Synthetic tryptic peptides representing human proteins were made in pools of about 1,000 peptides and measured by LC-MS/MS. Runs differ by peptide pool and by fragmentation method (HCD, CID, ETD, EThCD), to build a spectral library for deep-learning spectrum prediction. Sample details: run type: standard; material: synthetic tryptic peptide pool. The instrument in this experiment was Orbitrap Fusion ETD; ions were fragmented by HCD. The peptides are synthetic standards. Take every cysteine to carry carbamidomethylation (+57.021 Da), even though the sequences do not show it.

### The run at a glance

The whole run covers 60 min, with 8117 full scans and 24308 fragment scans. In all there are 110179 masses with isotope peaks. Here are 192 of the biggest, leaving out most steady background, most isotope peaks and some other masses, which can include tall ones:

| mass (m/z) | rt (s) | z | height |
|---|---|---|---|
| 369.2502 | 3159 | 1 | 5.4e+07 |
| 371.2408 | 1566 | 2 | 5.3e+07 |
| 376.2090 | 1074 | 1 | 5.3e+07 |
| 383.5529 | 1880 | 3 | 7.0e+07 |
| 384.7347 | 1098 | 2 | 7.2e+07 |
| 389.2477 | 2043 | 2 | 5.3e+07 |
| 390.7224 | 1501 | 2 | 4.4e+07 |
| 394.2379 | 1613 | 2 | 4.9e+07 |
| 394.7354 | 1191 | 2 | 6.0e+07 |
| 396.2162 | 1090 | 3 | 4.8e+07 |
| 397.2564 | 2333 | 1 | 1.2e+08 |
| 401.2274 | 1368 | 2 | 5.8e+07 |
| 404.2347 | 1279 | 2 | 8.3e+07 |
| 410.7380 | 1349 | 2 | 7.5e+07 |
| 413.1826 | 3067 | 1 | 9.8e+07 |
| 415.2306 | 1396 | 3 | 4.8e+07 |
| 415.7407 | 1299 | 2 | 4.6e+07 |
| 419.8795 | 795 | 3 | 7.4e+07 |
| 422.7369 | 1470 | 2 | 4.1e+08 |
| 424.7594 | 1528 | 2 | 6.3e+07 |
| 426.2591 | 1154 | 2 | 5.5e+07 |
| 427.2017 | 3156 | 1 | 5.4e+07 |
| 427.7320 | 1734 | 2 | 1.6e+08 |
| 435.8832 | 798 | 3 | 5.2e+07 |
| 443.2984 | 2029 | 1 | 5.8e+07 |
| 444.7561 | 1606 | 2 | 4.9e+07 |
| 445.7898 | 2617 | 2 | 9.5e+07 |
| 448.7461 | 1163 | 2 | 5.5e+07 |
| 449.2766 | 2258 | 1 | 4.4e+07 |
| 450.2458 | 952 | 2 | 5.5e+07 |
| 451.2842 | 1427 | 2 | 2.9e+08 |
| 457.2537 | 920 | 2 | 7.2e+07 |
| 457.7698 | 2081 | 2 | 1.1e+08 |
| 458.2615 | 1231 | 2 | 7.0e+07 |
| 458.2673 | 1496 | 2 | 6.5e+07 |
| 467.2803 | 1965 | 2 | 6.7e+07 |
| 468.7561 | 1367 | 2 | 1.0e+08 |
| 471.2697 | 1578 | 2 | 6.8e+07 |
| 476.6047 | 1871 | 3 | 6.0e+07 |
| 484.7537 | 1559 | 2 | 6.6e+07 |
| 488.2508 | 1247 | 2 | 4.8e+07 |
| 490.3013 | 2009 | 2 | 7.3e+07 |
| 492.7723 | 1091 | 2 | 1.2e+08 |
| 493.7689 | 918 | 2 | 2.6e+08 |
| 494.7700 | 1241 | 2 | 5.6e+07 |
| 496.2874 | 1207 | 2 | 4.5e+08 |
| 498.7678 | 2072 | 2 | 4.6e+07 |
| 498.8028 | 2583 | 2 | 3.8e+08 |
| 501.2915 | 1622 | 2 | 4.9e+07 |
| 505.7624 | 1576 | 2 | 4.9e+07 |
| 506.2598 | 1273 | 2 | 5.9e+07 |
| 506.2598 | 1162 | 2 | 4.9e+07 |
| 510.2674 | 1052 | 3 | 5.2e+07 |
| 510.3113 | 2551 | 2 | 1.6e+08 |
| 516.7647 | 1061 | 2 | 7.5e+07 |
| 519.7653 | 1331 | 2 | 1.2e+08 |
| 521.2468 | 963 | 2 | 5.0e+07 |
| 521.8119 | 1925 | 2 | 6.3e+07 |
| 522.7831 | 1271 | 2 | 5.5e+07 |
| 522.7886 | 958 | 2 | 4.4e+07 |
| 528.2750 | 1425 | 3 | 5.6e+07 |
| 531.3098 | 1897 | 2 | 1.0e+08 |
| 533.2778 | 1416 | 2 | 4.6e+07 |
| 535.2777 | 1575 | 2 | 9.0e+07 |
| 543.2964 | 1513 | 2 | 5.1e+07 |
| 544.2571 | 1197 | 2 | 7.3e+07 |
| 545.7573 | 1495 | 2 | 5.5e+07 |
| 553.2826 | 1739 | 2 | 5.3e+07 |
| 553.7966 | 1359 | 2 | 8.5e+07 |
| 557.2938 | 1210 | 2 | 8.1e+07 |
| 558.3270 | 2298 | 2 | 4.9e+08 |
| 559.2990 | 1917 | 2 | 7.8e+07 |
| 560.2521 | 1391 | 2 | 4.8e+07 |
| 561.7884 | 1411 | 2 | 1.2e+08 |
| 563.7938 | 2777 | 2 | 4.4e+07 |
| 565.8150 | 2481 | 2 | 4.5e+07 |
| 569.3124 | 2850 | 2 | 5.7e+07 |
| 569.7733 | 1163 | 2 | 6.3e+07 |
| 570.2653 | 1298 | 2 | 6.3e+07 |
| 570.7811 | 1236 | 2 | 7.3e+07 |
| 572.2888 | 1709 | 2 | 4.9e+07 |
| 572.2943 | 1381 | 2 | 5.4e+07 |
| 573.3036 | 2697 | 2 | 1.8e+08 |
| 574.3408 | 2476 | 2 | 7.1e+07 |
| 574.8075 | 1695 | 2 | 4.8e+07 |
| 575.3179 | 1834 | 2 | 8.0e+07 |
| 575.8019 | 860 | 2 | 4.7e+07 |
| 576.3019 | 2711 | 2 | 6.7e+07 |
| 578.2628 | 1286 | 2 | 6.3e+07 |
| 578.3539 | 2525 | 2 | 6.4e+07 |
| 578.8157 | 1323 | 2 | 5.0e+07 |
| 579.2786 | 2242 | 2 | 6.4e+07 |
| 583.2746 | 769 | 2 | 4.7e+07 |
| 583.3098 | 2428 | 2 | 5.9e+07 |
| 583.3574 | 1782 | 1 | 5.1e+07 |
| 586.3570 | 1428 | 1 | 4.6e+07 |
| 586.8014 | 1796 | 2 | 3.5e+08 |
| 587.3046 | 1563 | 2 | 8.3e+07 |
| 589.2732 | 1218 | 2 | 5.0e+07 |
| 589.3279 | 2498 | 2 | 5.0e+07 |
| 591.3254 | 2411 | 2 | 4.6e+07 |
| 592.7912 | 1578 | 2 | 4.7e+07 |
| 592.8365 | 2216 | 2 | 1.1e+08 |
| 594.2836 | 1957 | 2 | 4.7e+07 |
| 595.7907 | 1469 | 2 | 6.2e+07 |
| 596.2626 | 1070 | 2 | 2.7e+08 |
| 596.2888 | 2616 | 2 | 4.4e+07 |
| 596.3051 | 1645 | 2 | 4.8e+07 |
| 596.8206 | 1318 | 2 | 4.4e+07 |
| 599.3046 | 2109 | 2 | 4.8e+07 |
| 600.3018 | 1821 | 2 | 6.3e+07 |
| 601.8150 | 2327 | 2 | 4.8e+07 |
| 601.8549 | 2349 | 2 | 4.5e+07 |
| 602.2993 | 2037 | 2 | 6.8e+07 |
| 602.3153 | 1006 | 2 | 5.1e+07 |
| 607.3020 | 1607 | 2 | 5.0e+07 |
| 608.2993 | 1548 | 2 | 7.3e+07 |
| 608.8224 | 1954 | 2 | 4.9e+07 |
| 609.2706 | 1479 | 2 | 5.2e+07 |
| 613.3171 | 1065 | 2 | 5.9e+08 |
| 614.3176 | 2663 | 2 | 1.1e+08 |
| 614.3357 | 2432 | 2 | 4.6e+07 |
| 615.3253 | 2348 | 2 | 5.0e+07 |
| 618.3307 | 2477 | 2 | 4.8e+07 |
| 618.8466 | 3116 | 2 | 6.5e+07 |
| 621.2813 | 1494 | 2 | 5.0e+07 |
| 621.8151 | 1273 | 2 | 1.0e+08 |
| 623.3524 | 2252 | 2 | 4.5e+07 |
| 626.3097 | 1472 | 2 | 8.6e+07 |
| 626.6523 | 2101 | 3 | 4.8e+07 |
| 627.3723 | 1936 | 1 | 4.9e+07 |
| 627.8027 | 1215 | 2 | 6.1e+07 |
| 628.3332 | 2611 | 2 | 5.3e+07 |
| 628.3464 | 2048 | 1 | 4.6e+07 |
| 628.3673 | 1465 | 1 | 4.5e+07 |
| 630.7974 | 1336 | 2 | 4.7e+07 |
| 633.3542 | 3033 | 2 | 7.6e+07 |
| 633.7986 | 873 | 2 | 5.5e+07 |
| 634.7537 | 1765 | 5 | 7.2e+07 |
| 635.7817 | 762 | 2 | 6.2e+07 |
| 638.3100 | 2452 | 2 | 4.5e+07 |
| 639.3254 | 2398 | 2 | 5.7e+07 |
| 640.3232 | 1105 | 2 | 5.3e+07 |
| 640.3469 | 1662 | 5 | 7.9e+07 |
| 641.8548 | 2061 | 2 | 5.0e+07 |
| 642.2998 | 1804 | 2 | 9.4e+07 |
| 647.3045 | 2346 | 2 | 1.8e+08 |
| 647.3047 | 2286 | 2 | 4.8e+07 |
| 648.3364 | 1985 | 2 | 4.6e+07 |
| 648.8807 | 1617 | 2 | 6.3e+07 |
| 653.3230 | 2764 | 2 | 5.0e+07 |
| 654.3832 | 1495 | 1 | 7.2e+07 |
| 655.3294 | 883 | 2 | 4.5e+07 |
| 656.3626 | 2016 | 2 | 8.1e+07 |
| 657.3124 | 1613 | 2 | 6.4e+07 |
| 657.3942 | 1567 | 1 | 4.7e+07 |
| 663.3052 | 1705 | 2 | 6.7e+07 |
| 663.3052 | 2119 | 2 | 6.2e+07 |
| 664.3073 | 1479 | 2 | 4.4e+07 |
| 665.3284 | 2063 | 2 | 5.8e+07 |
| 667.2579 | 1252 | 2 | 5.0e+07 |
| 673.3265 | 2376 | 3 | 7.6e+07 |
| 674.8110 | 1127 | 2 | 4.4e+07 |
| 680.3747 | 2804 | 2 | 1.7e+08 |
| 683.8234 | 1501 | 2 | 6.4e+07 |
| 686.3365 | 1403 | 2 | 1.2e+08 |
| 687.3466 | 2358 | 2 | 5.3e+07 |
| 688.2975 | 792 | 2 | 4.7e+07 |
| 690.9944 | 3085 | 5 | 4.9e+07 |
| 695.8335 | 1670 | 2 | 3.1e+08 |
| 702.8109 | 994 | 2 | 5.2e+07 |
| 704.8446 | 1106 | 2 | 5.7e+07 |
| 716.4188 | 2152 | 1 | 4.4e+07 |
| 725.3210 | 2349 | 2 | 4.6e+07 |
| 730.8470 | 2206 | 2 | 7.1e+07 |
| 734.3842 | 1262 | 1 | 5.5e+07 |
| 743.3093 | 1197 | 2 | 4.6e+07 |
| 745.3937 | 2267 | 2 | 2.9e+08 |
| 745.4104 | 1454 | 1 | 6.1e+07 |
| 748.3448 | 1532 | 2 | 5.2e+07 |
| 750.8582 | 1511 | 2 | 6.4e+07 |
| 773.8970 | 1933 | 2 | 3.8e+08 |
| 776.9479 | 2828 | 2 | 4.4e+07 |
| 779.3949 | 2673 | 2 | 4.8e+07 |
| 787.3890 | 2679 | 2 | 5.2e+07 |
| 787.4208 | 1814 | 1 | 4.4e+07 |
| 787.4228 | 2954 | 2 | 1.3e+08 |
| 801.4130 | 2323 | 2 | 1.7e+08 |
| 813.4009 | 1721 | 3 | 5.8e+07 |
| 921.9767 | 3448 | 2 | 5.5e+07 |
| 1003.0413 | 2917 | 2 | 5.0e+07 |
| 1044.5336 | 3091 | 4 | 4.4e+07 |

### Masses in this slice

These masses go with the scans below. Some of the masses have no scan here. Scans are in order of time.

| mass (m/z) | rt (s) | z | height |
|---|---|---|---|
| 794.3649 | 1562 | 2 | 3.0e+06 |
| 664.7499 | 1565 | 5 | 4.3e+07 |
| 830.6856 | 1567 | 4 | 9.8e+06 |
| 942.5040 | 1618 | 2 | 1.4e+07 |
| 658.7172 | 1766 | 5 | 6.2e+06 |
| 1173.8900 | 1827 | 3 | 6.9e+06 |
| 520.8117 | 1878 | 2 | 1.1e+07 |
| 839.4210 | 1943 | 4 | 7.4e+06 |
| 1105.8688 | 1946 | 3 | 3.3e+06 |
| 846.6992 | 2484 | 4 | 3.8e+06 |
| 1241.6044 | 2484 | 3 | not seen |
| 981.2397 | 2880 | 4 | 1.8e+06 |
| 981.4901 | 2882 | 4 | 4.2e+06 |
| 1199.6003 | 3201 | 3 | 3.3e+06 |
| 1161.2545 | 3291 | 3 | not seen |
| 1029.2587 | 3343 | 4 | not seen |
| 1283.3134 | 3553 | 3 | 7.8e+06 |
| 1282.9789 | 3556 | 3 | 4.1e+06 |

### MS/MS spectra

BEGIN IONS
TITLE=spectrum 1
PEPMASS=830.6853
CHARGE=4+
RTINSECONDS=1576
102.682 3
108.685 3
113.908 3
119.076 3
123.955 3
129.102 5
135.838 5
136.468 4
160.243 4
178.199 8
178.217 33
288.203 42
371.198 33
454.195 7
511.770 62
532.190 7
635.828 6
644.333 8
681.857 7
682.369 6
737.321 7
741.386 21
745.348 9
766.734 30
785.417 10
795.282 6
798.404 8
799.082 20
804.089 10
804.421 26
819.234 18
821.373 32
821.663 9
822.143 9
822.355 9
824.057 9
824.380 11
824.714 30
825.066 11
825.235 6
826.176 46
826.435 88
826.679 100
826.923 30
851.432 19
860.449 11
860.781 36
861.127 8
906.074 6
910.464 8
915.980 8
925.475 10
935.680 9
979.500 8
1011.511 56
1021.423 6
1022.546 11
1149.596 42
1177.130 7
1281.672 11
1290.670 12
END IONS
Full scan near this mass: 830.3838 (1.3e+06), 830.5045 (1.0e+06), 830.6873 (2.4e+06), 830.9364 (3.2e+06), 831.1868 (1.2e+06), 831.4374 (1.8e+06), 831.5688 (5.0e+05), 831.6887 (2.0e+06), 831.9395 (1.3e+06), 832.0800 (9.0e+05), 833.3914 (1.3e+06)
Matched peaks: y2 +LR = 288.20; y6 = 644.33; y7 +P = 741.39; y7++ = 371.20; y9 +PS = 925.48; y10 +P = 1022.55; y10++ = 511.77; y16++ = 851.43; y18++ +QK = 979.50; y22++ = 1177.13; y23+++ +G = 804.09; b8 = 910.46; b13++ = 681.86; b21++ = 1149.60; b21+++ = 766.73; b22+++ +P = 799.08; b24+++ +PS = 860.45; b29+++ = 1011.51; b24-NH3++ = 1281.67; parent-H2O++++ = 826.18; parent-NH3++++ = 826.44; int PPSGD = 454.20; b13++ iso1 = 682.37; y23+++ iso1 = 804.42; parent-NH3++++ iso1 = 826.68; parent-NH3++++ iso2 = 826.92
Suggested sequence: QGRPTLQEGPGLQQKPRPEAEPPSPPSGDLR
ID confidence: probable

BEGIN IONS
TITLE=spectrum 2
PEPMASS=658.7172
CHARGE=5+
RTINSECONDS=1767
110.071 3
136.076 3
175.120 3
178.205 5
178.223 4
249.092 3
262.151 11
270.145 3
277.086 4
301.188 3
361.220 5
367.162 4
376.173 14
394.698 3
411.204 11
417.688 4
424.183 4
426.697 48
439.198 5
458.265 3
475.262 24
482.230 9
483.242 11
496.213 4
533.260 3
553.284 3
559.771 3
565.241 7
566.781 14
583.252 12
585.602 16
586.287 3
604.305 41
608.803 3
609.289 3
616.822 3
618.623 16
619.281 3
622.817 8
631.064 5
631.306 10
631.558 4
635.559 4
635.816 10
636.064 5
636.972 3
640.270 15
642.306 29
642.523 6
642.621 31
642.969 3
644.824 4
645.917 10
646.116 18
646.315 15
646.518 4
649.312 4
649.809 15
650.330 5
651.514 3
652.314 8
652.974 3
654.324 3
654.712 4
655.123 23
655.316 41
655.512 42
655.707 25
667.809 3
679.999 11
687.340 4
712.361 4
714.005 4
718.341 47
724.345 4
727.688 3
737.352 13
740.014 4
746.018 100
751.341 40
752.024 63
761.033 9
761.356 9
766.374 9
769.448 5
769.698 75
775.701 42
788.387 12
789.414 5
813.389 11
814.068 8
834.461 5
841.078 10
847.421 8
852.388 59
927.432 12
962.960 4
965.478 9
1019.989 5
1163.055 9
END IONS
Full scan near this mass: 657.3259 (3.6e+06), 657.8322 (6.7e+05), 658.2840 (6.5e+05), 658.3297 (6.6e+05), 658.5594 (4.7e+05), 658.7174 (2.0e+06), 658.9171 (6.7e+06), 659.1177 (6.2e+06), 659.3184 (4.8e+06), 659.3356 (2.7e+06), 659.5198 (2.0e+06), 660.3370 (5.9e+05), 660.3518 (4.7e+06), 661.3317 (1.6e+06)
Matched peaks: y1 +R = 175.12; y2 +S = 262.15; y3 +V = 361.22; y4 +N = 475.26; y5 +E = 604.31; y6 +M(+15.99) = 751.34; y6++ = 376.17; y7 +T = 852.39; y7++ = 426.70; y8 +I = 965.48; y8++ = 483.24; b11++ = 566.78; b16++ = 813.39; b17+++ +E = 585.60; b18++ +V = 927.43; b18+++ = 618.62; b19++ +A = 962.96; b19+++ = 642.31; b20+++ +L = 680.00; b21+++ +D = 718.34; b22+++ +T = 752.02; b23++ +A = 1163.06; b23+++ = 775.70; y5-H2O = 586.29; y6-CH4SO = 687.34; y7-CH4SO = 788.39; y7-CH4SO++ = 394.70; y7-H2O++ = 417.69; b7-H2O = 649.31; b13-H2O++ = 649.81; parent-CH4SO^5 = 645.92; parent-H2O^5 = 655.12; parent-NH3^5 = 655.32; int TM(+15.99) = 249.09; int M(+15.99)E = 277.09; immonium H = 110.07; parent-CH4SO^5 iso1 = 646.12; parent-CH4SO^5 iso2 = 646.32; parent-CH4SO^5 iso3 = 646.52; parent-NH3^5 iso1 = 655.51; parent-NH3^5 iso2 = 655.71
Suggested sequence: SVNTHGAQSLHPSDGHEVALDTAITM(+15.99)ENVSR
ID confidence: secure

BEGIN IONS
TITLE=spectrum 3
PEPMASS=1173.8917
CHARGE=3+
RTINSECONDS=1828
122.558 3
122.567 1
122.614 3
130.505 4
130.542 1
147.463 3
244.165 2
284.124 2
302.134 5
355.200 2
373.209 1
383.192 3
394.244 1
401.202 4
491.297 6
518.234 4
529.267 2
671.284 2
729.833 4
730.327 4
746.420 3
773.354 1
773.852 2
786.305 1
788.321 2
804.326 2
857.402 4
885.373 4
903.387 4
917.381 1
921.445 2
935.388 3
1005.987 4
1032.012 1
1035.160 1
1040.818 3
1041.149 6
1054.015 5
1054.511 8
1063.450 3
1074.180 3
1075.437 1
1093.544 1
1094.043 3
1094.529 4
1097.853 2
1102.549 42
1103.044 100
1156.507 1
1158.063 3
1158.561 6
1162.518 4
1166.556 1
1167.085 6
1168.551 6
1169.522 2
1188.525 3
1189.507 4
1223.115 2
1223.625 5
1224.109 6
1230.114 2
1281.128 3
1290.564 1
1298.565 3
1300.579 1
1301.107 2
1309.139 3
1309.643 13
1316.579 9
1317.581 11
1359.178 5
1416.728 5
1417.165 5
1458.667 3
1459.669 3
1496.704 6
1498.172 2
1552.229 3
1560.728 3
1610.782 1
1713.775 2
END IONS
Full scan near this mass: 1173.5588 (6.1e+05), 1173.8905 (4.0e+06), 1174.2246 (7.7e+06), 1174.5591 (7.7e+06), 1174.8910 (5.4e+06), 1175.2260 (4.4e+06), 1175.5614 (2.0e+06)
Matched peaks: y2 +PK = 244.17; y5 +GGC = 518.23; y9 = 935.39; y10 +Q = 1063.45; y11 +V = 1162.52; y12 +Q = 1290.56; y14 +PA = 1458.67; y14++ = 729.83; y15++ +S = 773.35; y17 +PA = 1713.78; y17++ = 857.40; y18++ +K = 921.45; y21++ +PPA = 1054.02; y22++ +P = 1102.55; y23++ +Q = 1166.56; y24++ +L = 1223.12; y26++ +GD = 1309.14; b3 +ETA = 302.13; b4 +V = 401.20; b5 +Q = 529.27; b7 +CD = 804.33; b8 +V = 903.39; b10 +GD = 1075.44; b11 +L = 1188.53; b12 +Q = 1316.58; y9-H2O = 917.38; y22-H2O++ = 1093.54; y22-NH3++ = 1094.04; y23-NH3++ = 1158.06; b3-H2O = 284.12; b4-H2O = 383.19; b6-H2O = 671.28; b7-H2O = 786.31; b8-H2O = 885.37; b12-H2O = 1298.57; a4 = 373.21; int PPAK = 394.24; int PPPAK = 491.30; y14++ iso1 = 730.33; y15++ iso1 = 773.85; y21++ iso1 = 1054.51; y22-NH3++ iso1 = 1094.53; y22++ iso1 = 1103.04; y23-NH3++ iso1 = 1158.56; y24++ iso1 = 1223.63; y24++ iso2 = 1224.11; b12 iso1 = 1317.58; y14 iso1 = 1459.67
Suggested sequence: ETAVQCDVGDLQPPPAKPASPAQVQSSQDGGCPK
ID confidence: secure

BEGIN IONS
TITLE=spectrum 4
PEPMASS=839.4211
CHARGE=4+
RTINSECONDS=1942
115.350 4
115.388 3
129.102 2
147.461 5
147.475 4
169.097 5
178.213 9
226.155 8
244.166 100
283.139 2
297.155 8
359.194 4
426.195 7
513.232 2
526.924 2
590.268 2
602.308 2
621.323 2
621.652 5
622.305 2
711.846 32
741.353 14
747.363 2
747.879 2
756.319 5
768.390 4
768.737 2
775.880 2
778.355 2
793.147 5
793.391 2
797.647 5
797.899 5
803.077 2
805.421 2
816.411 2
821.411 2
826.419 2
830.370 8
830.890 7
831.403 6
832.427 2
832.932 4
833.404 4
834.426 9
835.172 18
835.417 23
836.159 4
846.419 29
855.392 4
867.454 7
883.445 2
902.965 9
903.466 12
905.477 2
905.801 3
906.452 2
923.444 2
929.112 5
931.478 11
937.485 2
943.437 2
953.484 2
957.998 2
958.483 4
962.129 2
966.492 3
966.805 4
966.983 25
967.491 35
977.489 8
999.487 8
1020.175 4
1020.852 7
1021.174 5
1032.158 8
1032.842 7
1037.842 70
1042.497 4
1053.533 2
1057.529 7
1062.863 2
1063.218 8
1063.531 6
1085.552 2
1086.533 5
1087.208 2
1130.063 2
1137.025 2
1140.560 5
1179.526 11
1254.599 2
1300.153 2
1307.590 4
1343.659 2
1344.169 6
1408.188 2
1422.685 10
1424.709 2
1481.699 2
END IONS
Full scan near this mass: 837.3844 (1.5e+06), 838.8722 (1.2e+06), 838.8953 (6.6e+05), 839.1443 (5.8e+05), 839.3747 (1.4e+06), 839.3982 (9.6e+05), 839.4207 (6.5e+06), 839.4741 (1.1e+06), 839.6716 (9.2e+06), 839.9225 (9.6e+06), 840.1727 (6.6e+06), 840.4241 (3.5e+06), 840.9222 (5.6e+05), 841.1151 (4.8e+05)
Matched peaks: y2 +PK = 244.17; y3 +D = 359.19; y9 = 1053.53; y10 +S = 1140.56; y11 +N = 1254.60; y13 +PA = 1422.69; y13++ = 711.85; y14++ +A = 747.36; y15++ +G = 775.88; y16++ +I = 832.43; y18++ +PL = 937.49; y26++ = 1300.15; y27+++ +D = 905.48; y30+++ +ESQ = 1020.18; y31+++ +Q = 1062.86; y32+++ +A = 1086.53; b2 +PA = 169.10; b3 +Q = 297.16; b4 +E = 426.20; b5 +S = 513.23; b7 +QD = 756.32; b8 +V = 855.39; b15 = 1481.70; b15++ = 741.35; b17++ +PL = 846.42; b18++ +I = 902.97; b19++ +G = 931.48; b20++ +A = 966.98; b29+++ = 966.49; b30+++ +V = 999.49; b31+++ +D = 1037.84; y1-H2O = 129.10; y2-H2O = 226.16; y8-H2O = 906.45; b20-H2O++ = 958.00; b20-NH3++ = 958.48; parent-NH3++++ = 835.17; int PAN = 283.14; y16++ iso1 = 832.93; parent-NH3++++ iso1 = 835.42; b18++ iso1 = 903.47; y27+++ iso1 = 905.80; b20++ iso1 = 967.49
Suggested sequence: PAQESQDVSGSRPAAPLIGAPANSEDTHLVDPK
ID confidence: secure

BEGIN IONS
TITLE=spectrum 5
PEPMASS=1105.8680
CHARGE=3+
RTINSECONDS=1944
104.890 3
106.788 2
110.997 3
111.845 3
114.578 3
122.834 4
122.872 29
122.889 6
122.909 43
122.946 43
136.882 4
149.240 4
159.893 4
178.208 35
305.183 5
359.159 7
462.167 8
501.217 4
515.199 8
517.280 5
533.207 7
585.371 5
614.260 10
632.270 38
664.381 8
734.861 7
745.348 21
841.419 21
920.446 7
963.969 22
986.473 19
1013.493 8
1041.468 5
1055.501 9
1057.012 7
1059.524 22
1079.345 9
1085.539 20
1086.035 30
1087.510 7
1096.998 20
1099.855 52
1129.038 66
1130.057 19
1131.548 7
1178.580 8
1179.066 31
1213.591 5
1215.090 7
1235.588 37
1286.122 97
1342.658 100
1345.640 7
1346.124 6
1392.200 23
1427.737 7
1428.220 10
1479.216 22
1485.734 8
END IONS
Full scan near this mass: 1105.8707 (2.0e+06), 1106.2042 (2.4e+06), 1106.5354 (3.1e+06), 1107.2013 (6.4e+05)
Matched peaks: y3 +GTK = 305.18; y11 = 1055.50; y13 +AS = 1213.59; y16++ +PAS = 734.86; y18++ +GR = 841.42; y20++ +SA = 920.45; y21++ +S = 963.97; y22++ +V = 1013.49; y23++ +S = 1057.01; y24++ +G = 1085.54; y25++ +S = 1129.04; y26++ +V = 1178.58; y27++ +N = 1235.59; y28++ +T = 1286.12; y29++ +I = 1342.66; y30++ +V = 1392.20; y31++ +A = 1427.74; b5 = 462.17; b6 +A = 533.21; b7 +V = 632.27; b8 +I = 745.35; b11 +TNV = 1059.52; b24++ = 1087.51; b27++ +SPA = 1215.09; b6-H2O = 515.20; b7-H2O = 614.26; b11-H2O = 1041.47; parent-H2O+++ = 1099.86; y24++ iso1 = 1086.04; y31++ iso1 = 1428.22
Suggested sequence: MGGTDAVITNVSGSVSSAGRPASASPAPNANADGTK
ID confidence: secure

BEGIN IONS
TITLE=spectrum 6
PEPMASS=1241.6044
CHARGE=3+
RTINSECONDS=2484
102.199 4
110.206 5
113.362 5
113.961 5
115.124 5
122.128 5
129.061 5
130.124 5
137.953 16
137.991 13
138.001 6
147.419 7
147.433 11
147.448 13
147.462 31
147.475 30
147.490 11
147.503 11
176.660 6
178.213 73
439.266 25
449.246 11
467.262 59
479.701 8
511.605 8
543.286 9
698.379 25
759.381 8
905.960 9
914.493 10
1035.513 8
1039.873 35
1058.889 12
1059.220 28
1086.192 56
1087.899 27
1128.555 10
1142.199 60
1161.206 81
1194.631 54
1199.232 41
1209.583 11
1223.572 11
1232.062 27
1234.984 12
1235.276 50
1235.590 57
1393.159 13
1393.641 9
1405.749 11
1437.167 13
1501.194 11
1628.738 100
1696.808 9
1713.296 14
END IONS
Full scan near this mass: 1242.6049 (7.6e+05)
Matched peaks: y6 = 759.38; y10++ = 543.29; y14++ = 698.38; y18++ = 905.96; y26++ = 1393.16; y28++ +ES = 1501.19; y31++ +PGT = 1628.74; y34+++ +GPA = 1161.21; b2 +AG = 129.06; b6 = 467.26; b12 = 1035.51; b17 = 1696.81; b6-H2O = 449.25; a6 = 439.27; parent-H2O+++ = 1235.59; y26++ iso1 = 1393.64
Suggested sequence: AGLGPAPGTESPQAEFWTDGQTEPAAAGLGVETERPK
ID confidence: probable

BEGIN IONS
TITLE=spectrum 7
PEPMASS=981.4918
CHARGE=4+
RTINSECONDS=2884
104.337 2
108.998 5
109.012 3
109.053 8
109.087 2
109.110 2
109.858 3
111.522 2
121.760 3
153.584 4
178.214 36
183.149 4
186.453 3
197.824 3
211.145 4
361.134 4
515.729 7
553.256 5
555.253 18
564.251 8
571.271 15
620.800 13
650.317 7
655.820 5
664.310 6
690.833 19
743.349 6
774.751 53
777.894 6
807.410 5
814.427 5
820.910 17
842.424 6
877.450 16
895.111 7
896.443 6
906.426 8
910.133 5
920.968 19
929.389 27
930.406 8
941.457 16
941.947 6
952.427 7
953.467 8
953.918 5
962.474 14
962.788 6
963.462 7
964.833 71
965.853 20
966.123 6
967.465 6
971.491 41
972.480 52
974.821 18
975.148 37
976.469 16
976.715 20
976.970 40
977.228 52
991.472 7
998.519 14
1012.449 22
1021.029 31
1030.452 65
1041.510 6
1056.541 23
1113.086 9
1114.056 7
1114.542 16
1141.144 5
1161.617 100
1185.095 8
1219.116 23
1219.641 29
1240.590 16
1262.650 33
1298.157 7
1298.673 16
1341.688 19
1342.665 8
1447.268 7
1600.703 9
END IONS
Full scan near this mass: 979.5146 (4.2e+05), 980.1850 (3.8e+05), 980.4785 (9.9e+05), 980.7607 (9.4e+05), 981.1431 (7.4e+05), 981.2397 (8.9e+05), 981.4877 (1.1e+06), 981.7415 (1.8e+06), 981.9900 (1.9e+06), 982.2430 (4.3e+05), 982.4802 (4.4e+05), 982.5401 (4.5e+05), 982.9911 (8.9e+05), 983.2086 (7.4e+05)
Matched peaks: y15++ = 820.91; y16++ +L = 877.45; y17++ +S = 920.97; y18++ +T = 971.49; y19++ +V = 1021.03; y20++ +A = 1056.54; y21++ +L = 1113.09; y22++ +P = 1161.62; y22+++ = 774.75; y23++ +D = 1219.12; y24++ +S = 1262.65; y25++ +A = 1298.16; y26++ +S = 1341.69; y28+++ +PL = 964.83; y29+++ +T = 998.52; b9 = 929.39; b10 +T = 1030.45; b12 +PL = 1240.59; b16 = 1600.70; y18-H2O++ = 962.47; b10-H2O = 1012.45; parent-NH3++++ = 976.97; int PL-CO = 183.15; int PL = 211.15; int SASD = 361.13; int PLSASD = 571.27; b9 iso1 = 930.41; parent-NH3++++ iso1 = 977.23; y25++ iso1 = 1298.67
Suggested sequence: APDEQGSMLTPLSASDPLAVTSLSSSSAHPFISNLHTR selected as M+1
ID confidence: uncertain

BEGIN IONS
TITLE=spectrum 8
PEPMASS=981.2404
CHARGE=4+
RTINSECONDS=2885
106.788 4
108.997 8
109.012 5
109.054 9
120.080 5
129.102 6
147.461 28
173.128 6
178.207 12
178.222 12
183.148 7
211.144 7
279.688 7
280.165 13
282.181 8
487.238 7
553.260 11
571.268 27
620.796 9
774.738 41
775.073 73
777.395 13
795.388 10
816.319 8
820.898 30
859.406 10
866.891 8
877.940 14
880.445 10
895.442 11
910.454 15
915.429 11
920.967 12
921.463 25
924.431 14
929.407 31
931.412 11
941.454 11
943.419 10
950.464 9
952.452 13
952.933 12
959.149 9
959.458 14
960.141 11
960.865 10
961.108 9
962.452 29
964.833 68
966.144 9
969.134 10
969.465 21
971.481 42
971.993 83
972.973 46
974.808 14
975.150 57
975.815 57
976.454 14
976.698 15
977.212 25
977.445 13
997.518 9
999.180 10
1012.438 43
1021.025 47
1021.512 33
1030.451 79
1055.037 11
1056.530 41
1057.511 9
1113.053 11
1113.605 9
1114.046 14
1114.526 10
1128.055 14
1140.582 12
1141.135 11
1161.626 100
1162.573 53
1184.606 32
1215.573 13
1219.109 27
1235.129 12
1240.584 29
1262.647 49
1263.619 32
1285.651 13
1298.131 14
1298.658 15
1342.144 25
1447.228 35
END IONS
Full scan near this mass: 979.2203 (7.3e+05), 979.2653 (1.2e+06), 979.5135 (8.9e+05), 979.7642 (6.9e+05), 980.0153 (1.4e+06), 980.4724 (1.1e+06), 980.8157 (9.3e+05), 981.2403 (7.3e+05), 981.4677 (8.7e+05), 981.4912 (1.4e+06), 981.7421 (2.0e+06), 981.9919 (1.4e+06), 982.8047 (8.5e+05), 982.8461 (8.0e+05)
Matched peaks: y14++ = 777.40; y15++ +S = 820.90; y17++ +SL = 920.97; y18++ +T = 971.48; y19++ +V = 1021.03; y20++ +A = 1056.53; y21++ +L = 1113.05; y22++ +P = 1161.63; y22+++ = 774.74; y23++ +D = 1219.11; y24++ +S = 1262.65; y25++ +A = 1298.13; y28+++ +PLS = 964.83; y35++++ = 910.45; b8 = 816.32; b9 +L = 929.41; b10 +T = 1030.45; b12 +PL = 1240.58; y18-H2O++ = 962.45; b10-H2O = 1012.44; parent-H2O++++ = 976.70; int PLA = 282.18; int PLSASD = 571.27; immonium F = 120.08; y22+++ iso1 = 775.07; y17++ iso1 = 921.46; y18++ iso1 = 971.99; y19++ iso1 = 1021.51
Suggested sequence: APDEQGSMLTPLSASDPLAVTSLSSSSAHPFISNLHTR
ID confidence: probable

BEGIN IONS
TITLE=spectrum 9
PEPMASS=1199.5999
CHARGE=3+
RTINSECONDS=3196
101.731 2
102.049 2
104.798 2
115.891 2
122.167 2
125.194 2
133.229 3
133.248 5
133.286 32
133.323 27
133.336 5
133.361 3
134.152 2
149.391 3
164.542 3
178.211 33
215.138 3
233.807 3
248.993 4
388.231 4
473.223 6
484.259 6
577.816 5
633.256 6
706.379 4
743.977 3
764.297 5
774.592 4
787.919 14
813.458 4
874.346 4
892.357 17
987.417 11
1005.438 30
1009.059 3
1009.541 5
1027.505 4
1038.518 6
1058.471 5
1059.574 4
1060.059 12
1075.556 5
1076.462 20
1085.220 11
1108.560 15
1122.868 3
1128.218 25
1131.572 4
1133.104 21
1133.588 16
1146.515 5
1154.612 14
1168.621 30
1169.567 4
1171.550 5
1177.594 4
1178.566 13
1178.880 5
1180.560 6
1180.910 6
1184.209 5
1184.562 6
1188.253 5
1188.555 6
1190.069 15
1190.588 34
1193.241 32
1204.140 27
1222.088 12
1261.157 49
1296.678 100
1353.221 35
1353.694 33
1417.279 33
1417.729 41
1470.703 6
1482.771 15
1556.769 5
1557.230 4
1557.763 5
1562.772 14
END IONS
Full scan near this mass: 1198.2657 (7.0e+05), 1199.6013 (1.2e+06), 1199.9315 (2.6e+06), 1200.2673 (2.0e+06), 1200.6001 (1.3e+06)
Matched peaks: y11 = 1154.61; y11++ = 577.82; y13++ +RT = 706.38; y14++ +Y = 787.92; y18++ = 1009.06; y19++ +T = 1059.57; y20++ +F = 1133.10; y21++ +A = 1168.62; y22++ +A = 1204.14; y23++ +N = 1261.16; y24++ +A = 1296.68; y25++ +I = 1353.22; y27++ +MQ = 1482.77; y28++ +C = 1562.77; y29+++ +E = 1085.22; y30+++ +E = 1128.22; b2 +TL = 215.14; b4 +EE = 473.22; b5 +C = 633.26; b6 +M = 764.30; b7 +Q = 892.36; b8 +I = 1005.44; b9 +A = 1076.46; b20++ = 1171.55; b21++ +T = 1222.09; b7-H2O = 874.35; b8-H2O = 987.42; b9-H2O = 1058.47; y20++ iso1 = 1133.59
Suggested sequence: TLEECMQIANAAFTSELLYRTPPGSPQLAM(+15.99)LK
ID confidence: secure

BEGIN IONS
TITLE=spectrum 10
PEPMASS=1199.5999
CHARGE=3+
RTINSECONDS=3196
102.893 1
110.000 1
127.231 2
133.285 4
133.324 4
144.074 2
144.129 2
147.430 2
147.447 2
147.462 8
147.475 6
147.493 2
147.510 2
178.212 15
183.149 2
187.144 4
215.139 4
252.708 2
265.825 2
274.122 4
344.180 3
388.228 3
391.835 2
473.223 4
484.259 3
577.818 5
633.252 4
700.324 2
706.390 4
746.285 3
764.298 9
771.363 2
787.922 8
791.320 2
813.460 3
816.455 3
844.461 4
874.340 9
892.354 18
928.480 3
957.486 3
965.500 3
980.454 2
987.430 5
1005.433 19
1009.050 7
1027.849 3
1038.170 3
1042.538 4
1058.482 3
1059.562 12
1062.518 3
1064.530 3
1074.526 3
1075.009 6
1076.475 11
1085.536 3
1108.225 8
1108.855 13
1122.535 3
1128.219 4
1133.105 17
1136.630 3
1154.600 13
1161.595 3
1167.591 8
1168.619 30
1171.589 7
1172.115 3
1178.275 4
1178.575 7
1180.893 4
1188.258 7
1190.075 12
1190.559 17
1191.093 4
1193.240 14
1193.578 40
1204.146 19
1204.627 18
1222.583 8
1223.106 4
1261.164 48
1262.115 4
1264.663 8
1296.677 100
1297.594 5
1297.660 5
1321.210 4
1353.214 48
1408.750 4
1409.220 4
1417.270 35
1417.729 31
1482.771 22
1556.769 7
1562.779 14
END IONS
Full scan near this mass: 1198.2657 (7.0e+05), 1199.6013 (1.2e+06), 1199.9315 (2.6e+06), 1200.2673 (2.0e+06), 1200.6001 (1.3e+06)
Same precursor as scan 9 and at about the same time. Recurring here: that scan's y21++, y22++, y23++, y24++, y25++, y27++, y28++ and y30+++.
Matched peaks: y7 = 816.46; y11 = 1154.60; y11++ = 577.82; y13++ +RT = 706.39; y14++ +Y = 787.92; y15++ +L = 844.46; y18++ +SEL = 1009.05; y19++ +T = 1059.56; y20++ +F = 1133.11; y21++ +A = 1168.62; y22++ +A = 1204.15; y23++ +N = 1261.16; y24++ +A = 1296.68; y25++ +I = 1353.21; y26++ +Q = 1417.27; y27++ +M = 1482.77; y28++ +C = 1562.78; y30+++ +EE = 1128.22; b2 +TL = 215.14; b3 +E = 344.18; b4 +E = 473.22; b5 +C = 633.25; b6 +M = 764.30; b7 +Q = 892.35; b8 +I = 1005.43; b9 +A = 1076.48; b20++ = 1171.59; y11-H2O = 1136.63; y24-CH4SO++ = 1264.66; y25-CH4SO++ = 1321.21; y26-NH3++ = 1408.75; b6-H2O = 746.29; b7-H2O = 874.34; b8-H2O = 987.43; b9-H2O = 1058.48; b22-NH3++ = 1262.12; a2 = 187.14; parent-CH4SO+++ = 1178.28; parent-H2O+++ = 1193.58
Suggested sequence: TLEECMQIANAAFTSELLYRTPPGSPQLAM(+15.99)LK
ID confidence: secure

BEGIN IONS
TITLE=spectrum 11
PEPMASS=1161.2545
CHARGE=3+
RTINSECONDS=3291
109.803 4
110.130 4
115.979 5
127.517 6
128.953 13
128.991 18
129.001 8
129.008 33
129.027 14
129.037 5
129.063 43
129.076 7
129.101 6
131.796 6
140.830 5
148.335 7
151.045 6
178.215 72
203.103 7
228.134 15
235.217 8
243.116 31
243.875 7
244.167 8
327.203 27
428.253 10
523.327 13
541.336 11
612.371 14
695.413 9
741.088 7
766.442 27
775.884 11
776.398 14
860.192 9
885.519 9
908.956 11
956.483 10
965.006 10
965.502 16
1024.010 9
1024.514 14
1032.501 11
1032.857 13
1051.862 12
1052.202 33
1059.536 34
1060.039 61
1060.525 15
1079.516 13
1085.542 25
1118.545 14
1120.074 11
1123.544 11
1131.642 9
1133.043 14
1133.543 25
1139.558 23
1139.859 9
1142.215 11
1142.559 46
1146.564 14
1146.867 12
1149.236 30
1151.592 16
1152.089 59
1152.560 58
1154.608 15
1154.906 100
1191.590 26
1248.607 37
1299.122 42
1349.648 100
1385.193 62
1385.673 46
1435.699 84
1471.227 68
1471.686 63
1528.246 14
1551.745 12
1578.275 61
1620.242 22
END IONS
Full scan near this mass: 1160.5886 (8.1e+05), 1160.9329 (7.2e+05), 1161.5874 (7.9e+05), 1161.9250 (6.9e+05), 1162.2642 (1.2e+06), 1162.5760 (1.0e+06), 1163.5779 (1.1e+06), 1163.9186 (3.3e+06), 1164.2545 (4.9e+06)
Matched peaks: y20++ = 1120.07; y23++ +DAA = 1248.61; y24++ +T = 1299.12; y25++ +T = 1349.65; y26++ +A = 1385.19; y27++ +T = 1435.70; y28++ +A = 1471.23; y30++ +TL = 1578.28; y31+++ +V = 1085.54; b2 +NL = 228.13; b3 +V = 327.20; b4 +T = 428.25; b5 +L = 541.34; b6 +A = 612.37; b9 +TAT = 885.52; b23++ = 1154.61; y1-H2O = 129.10; y21-H2O++ = 1146.56; b5-H2O = 523.33; b7-H2O = 695.41; b8-H2O = 766.44; y26++ iso1 = 1385.67
Suggested sequence: NLVTLATATTDAAQTLALAQDHSMDIPSQDQLK
ID confidence: probable

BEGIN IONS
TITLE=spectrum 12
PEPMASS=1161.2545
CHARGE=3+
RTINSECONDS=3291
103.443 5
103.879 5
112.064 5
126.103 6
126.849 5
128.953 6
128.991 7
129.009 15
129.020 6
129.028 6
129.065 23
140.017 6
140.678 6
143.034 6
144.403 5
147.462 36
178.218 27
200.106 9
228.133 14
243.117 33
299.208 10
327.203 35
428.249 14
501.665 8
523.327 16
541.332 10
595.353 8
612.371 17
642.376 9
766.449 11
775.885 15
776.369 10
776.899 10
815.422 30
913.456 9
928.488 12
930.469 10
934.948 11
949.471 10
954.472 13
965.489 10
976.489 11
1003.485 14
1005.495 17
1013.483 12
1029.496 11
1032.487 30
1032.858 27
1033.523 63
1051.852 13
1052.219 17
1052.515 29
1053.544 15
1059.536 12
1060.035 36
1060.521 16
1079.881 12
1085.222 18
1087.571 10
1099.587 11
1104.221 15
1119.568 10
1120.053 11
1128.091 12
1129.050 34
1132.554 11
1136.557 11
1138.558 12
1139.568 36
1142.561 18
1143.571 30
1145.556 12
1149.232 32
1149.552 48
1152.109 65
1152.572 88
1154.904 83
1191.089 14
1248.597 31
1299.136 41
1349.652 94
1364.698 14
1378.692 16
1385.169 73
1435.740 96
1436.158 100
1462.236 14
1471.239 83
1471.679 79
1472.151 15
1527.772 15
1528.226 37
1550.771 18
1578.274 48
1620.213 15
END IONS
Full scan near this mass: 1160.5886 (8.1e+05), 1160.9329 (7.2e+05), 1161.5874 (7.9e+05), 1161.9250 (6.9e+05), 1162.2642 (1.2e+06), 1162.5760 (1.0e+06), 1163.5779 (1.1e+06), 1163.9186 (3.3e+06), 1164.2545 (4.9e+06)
Same precursor as scan 11 and at about the same time. Shared peaks include that scan's b5, b6, y20++, y23++, y24++, y25++, y26++ and y30++.
Matched peaks: y7 = 815.42; y16++ = 913.46; y18++ +LA = 1005.50; y20++ +QT = 1120.05; y22++ +AA = 1191.09; y23++ +D = 1248.60; y24++ +T = 1299.14; y25++ +T = 1349.65; y26++ +A = 1385.17; y29++ +LAT = 1527.77; y30++ +T = 1578.27; y30+++ = 1052.52; b2 +NL = 228.13; b3 +V = 327.20; b4 +T = 428.25; b5 +L = 541.33; b6 +A = 612.37; b5-H2O = 523.33; b6-NH3 = 595.35; b8-H2O = 766.45; a3 = 299.21
Suggested sequence: NLVTLATATTDAAQTLALAQDHSMDIPSQDQLK
ID confidence: probable

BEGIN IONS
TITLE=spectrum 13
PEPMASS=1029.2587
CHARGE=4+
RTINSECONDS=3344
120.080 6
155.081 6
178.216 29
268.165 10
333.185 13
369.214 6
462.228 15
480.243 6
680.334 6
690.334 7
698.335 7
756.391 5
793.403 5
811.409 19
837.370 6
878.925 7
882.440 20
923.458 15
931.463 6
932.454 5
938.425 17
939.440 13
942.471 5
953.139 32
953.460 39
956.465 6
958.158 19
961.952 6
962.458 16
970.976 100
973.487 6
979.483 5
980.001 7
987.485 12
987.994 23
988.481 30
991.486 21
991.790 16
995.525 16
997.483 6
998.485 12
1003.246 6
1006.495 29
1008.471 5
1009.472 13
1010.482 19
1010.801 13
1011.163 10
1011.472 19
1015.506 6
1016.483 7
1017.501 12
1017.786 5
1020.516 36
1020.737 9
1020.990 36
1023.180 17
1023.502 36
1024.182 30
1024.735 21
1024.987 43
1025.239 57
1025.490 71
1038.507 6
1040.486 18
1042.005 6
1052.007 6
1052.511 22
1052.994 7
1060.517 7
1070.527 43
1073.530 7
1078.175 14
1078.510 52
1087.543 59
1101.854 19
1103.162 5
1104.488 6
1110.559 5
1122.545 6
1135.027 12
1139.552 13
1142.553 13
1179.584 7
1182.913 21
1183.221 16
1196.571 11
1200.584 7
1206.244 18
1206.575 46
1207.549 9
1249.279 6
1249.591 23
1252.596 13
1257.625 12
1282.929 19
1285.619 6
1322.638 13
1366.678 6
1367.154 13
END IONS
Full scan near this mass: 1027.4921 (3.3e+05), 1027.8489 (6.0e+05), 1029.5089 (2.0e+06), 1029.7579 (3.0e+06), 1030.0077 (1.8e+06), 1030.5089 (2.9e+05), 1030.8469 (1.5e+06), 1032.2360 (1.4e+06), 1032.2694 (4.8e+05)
Matched peaks: y3 +SAR = 333.19; y4 +E = 462.23; y6 +EV = 690.33; y7 +M(+15.99) = 837.37; y8 +T = 938.43; y9 +A = 1009.47; y10 +L = 1122.55; y12 +AE = 1322.64; y16++ = 878.93; y18++ +PS = 970.98; y19++ +A = 1006.50; y20++ +A = 1042.01; y21++ +G = 1070.53; y22++ +E = 1135.03; y27+++ = 953.14; y28+++ +D = 991.49; y29+++ +F = 1040.49; y30+++ +L = 1078.18; y31+++ +A = 1101.85; y32+++ +L = 1139.55; y34+++ +AE = 1206.24; y35+++ +E = 1249.28; y36+++ +T = 1282.93; b2 +GP = 155.08; b3 +L = 268.17; b4 +T = 369.21; b7 +EAE = 698.34; b8 +L = 811.41; b9 +A = 882.44; b10 +L = 995.53; b12 +FD = 1257.63; b17++ = 923.46; b18++ +E = 987.99; b19++ +G = 1016.48; b20++ +A = 1052.01; b21++ +A = 1087.54; b23++ +PS = 1179.58; b27+++ = 931.46; y18-H2O++ = 961.95; y18-NH3++ = 962.46; y19-H2O++ = 997.48; y21-CH4SO++ = 1038.51; b5-H2O = 480.24; b7-H2O = 680.33; b8-H2O = 793.40; b18-NH3++ = 979.48; b21-H2O++ = 1078.51; parent-H2O++++ = 1024.74; parent-NH3++++ = 1024.99; immonium F = 120.08; y8 iso1 = 939.44; y27+++ iso1 = 953.46; b18-NH3++ iso1 = 980.00; b18++ iso1 = 988.48; parent-NH3++++ iso1 = 1025.24; parent-NH3++++ iso2 = 1025.49; y34+++ iso1 = 1206.58
Suggested sequence: GPLTEAELALFDPFSKEEGAAPSPTHVAELATM(+15.99)EVESAR
ID confidence: secure

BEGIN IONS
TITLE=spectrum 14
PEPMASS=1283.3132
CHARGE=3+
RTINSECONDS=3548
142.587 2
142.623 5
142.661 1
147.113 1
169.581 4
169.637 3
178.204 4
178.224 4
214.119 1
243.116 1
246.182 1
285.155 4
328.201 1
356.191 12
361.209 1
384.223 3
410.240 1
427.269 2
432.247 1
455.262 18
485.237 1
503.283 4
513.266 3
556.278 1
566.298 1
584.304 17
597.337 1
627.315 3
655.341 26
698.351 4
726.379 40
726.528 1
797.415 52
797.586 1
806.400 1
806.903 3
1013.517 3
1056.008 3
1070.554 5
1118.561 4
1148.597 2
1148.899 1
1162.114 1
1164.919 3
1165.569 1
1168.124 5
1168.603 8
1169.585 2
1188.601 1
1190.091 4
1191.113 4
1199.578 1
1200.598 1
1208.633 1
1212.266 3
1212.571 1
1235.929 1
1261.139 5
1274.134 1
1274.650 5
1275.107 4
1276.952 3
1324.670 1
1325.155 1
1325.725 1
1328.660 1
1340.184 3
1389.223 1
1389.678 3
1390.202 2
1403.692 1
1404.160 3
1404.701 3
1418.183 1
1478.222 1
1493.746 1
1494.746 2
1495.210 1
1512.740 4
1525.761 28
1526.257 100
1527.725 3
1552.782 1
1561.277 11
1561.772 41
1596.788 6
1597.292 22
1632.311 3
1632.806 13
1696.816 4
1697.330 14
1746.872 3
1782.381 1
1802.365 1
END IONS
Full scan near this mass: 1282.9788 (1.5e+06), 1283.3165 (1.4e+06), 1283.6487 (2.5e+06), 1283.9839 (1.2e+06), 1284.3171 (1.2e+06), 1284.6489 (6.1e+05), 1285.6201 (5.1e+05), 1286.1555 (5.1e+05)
Matched peaks: y1 +K = 147.11; y2 +V = 246.18; y3 +D = 361.21; y4 +A = 432.25; y5 +A = 503.28; y10 = 1013.52; y11 +G = 1070.55; y12 +E = 1199.58; y13 +Q(+0.98) = 1328.66; y16++ +VGQ = 806.90; y20++ = 1056.01; y25++ = 1340.18; y29++ = 1526.26; y30++ +A = 1561.77; y31++ +A = 1597.29; y32++ +A = 1632.81; y33++ +E = 1697.33; y34++ +V = 1746.87; y35++ +A = 1782.38; y36+++ +A = 1212.27; b3 +AAA = 214.12; b4 +A = 285.16; b5 +A = 356.19; b6 +V = 455.26; b7 +E = 584.30; b8 +A = 655.34; b9 +A = 726.38; b10 +A = 797.42; b14 = 1169.59; b17 +LWG = 1525.76; b23++ = 1118.56; b24++ +V = 1168.12; b27++ +GQQ(+0.98) = 1325.16; b28++ +E = 1389.68; b29++ +G = 1418.18; y24-H2O++ = 1274.65; y24-NH3++ = 1275.11; y30-H2O++ = 1552.78; b7-H2O = 566.30; b31-NH3++ = 1493.75; a5 = 328.20; a6 = 427.27; int VVGQ = 384.22; y12 iso1 = 1200.60; b28++ iso1 = 1390.20
Suggested sequence: AAAAAVEAAAPM(+15.99)GALWGLVHDFVVGQQ(+0.98)EGPADQVAADVK
ID confidence: outside chance
Other contenders: AAAAAVEAAAPM(+15.99)GALWGLVHDFVVGQ(+0.98)QEGPADQVAADVK - outside chance
These differ only in where the modification sits.

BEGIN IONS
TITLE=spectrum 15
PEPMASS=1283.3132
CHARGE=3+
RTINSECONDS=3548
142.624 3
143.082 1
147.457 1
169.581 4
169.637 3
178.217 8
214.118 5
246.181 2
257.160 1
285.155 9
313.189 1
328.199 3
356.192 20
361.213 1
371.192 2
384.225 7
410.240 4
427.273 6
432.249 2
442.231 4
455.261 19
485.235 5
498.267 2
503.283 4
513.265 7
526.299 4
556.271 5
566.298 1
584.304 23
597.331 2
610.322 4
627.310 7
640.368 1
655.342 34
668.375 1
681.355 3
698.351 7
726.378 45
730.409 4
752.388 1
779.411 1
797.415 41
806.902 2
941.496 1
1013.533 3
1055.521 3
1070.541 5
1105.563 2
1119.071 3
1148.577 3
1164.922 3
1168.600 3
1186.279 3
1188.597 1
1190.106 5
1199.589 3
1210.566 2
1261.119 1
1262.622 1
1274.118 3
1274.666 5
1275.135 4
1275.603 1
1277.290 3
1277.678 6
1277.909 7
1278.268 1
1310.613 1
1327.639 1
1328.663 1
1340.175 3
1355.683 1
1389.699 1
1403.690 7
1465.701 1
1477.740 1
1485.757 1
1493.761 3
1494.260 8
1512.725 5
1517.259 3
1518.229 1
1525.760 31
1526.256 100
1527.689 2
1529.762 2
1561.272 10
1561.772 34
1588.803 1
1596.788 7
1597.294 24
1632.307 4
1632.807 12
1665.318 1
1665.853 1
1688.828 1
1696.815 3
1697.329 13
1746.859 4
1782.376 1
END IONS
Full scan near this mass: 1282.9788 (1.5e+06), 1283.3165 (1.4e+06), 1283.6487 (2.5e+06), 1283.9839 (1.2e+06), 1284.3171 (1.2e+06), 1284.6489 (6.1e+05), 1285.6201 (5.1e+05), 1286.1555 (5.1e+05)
Matched peaks: -
Suggested sequence: unidentified

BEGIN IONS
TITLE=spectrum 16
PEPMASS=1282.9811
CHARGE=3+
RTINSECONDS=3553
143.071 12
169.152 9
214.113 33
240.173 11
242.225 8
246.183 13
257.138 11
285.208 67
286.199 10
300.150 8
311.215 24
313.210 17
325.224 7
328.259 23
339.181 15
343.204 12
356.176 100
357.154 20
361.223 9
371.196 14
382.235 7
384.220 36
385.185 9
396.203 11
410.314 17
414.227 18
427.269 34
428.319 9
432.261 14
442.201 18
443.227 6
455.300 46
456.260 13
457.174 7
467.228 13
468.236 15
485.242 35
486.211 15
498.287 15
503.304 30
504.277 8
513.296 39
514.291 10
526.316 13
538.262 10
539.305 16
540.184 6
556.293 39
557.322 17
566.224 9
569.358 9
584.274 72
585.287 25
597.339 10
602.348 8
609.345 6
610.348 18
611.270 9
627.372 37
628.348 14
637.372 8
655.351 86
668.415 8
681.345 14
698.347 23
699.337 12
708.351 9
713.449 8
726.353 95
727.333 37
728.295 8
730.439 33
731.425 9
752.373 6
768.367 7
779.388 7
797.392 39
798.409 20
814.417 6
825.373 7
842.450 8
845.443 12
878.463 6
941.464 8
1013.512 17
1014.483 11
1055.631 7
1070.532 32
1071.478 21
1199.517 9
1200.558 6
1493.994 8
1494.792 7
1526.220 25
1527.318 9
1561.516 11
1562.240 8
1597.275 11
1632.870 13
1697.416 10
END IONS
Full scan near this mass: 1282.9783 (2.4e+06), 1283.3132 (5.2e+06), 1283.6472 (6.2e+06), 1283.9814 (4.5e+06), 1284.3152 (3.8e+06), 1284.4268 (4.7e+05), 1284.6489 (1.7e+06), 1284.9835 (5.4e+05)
Matched peaks: y2 +VK = 246.18; y4 +AD = 432.26; y6 +VA = 602.35; y8 +DQ = 845.44; y10 +PA = 1013.51; y11 +G = 1070.53; b3 +AAA = 214.11; b5 +AA = 356.18; b8 +VEA = 655.35; b9 +A = 726.35; b10 +A = 797.39; y3-H2O = 343.20; y4-H2O = 414.23; b9-H2O = 708.35; b10-H2O = 779.39; int AVE = 300.15; int VVGQ = 384.22; int WGLV = 456.26; b10 iso1 = 798.41
Suggested sequence: AAAAAVEAAAPM(+15.99)GALWGLVHDFVVGQQEGPADQVAADVK
ID confidence: probable

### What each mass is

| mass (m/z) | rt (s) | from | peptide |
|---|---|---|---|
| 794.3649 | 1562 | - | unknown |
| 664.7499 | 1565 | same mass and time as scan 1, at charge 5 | QGRPTLQEGPGLQQKPRPEAEPPSPPSGDLR |
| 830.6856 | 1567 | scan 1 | QGRPTLQEGPGLQQKPRPEAEPPSPPSGDLR |
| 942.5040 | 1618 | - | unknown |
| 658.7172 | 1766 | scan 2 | SVNTHGAQSLHPSDGHEVALDTAITM(+15.99)ENVSR |
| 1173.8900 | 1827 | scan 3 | ETAVQCDVGDLQPPPAKPASPAQVQSSQDGGCPK |
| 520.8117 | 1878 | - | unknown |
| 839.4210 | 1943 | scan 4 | PAQESQDVSGSRPAAPLIGAPANSEDTHLVDPK |
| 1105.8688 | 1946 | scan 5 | MGGTDAVITNVSGSVSSAGRPASASPAPNANADGTK |
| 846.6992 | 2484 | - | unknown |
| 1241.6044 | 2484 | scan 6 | AGLGPAPGTESPQAEFWTDGQTEPAAAGLGVETERPK |
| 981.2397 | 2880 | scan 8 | APDEQGSMLTPLSASDPLAVTSLSSSSAHPFISNLHTR |
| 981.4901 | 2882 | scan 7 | APDEQGSMLTPLSASDPLAVTSLSSSSAHPFISNLHTR selected as M+1 (uncertain) |
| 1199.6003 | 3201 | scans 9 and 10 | TLEECMQIANAAFTSELLYRTPPGSPQLAM(+15.99)LK |
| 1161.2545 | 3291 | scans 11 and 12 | NLVTLATATTDAAQTLALAQDHSMDIPSQDQLK |
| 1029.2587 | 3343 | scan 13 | GPLTEAELALFDPFSKEEGAAPSPTHVAELATM(+15.99)EVESAR |
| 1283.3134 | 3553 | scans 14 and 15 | AAAAAVEAAAPM(+15.99)GALWGLVHDFVVGQQ(+0.98)EGPADQVAADVK (only a guess) |
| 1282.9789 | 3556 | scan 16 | AAAAAVEAAAPM(+15.99)GALWGLVHDFVVGQQEGPADQVAADVK |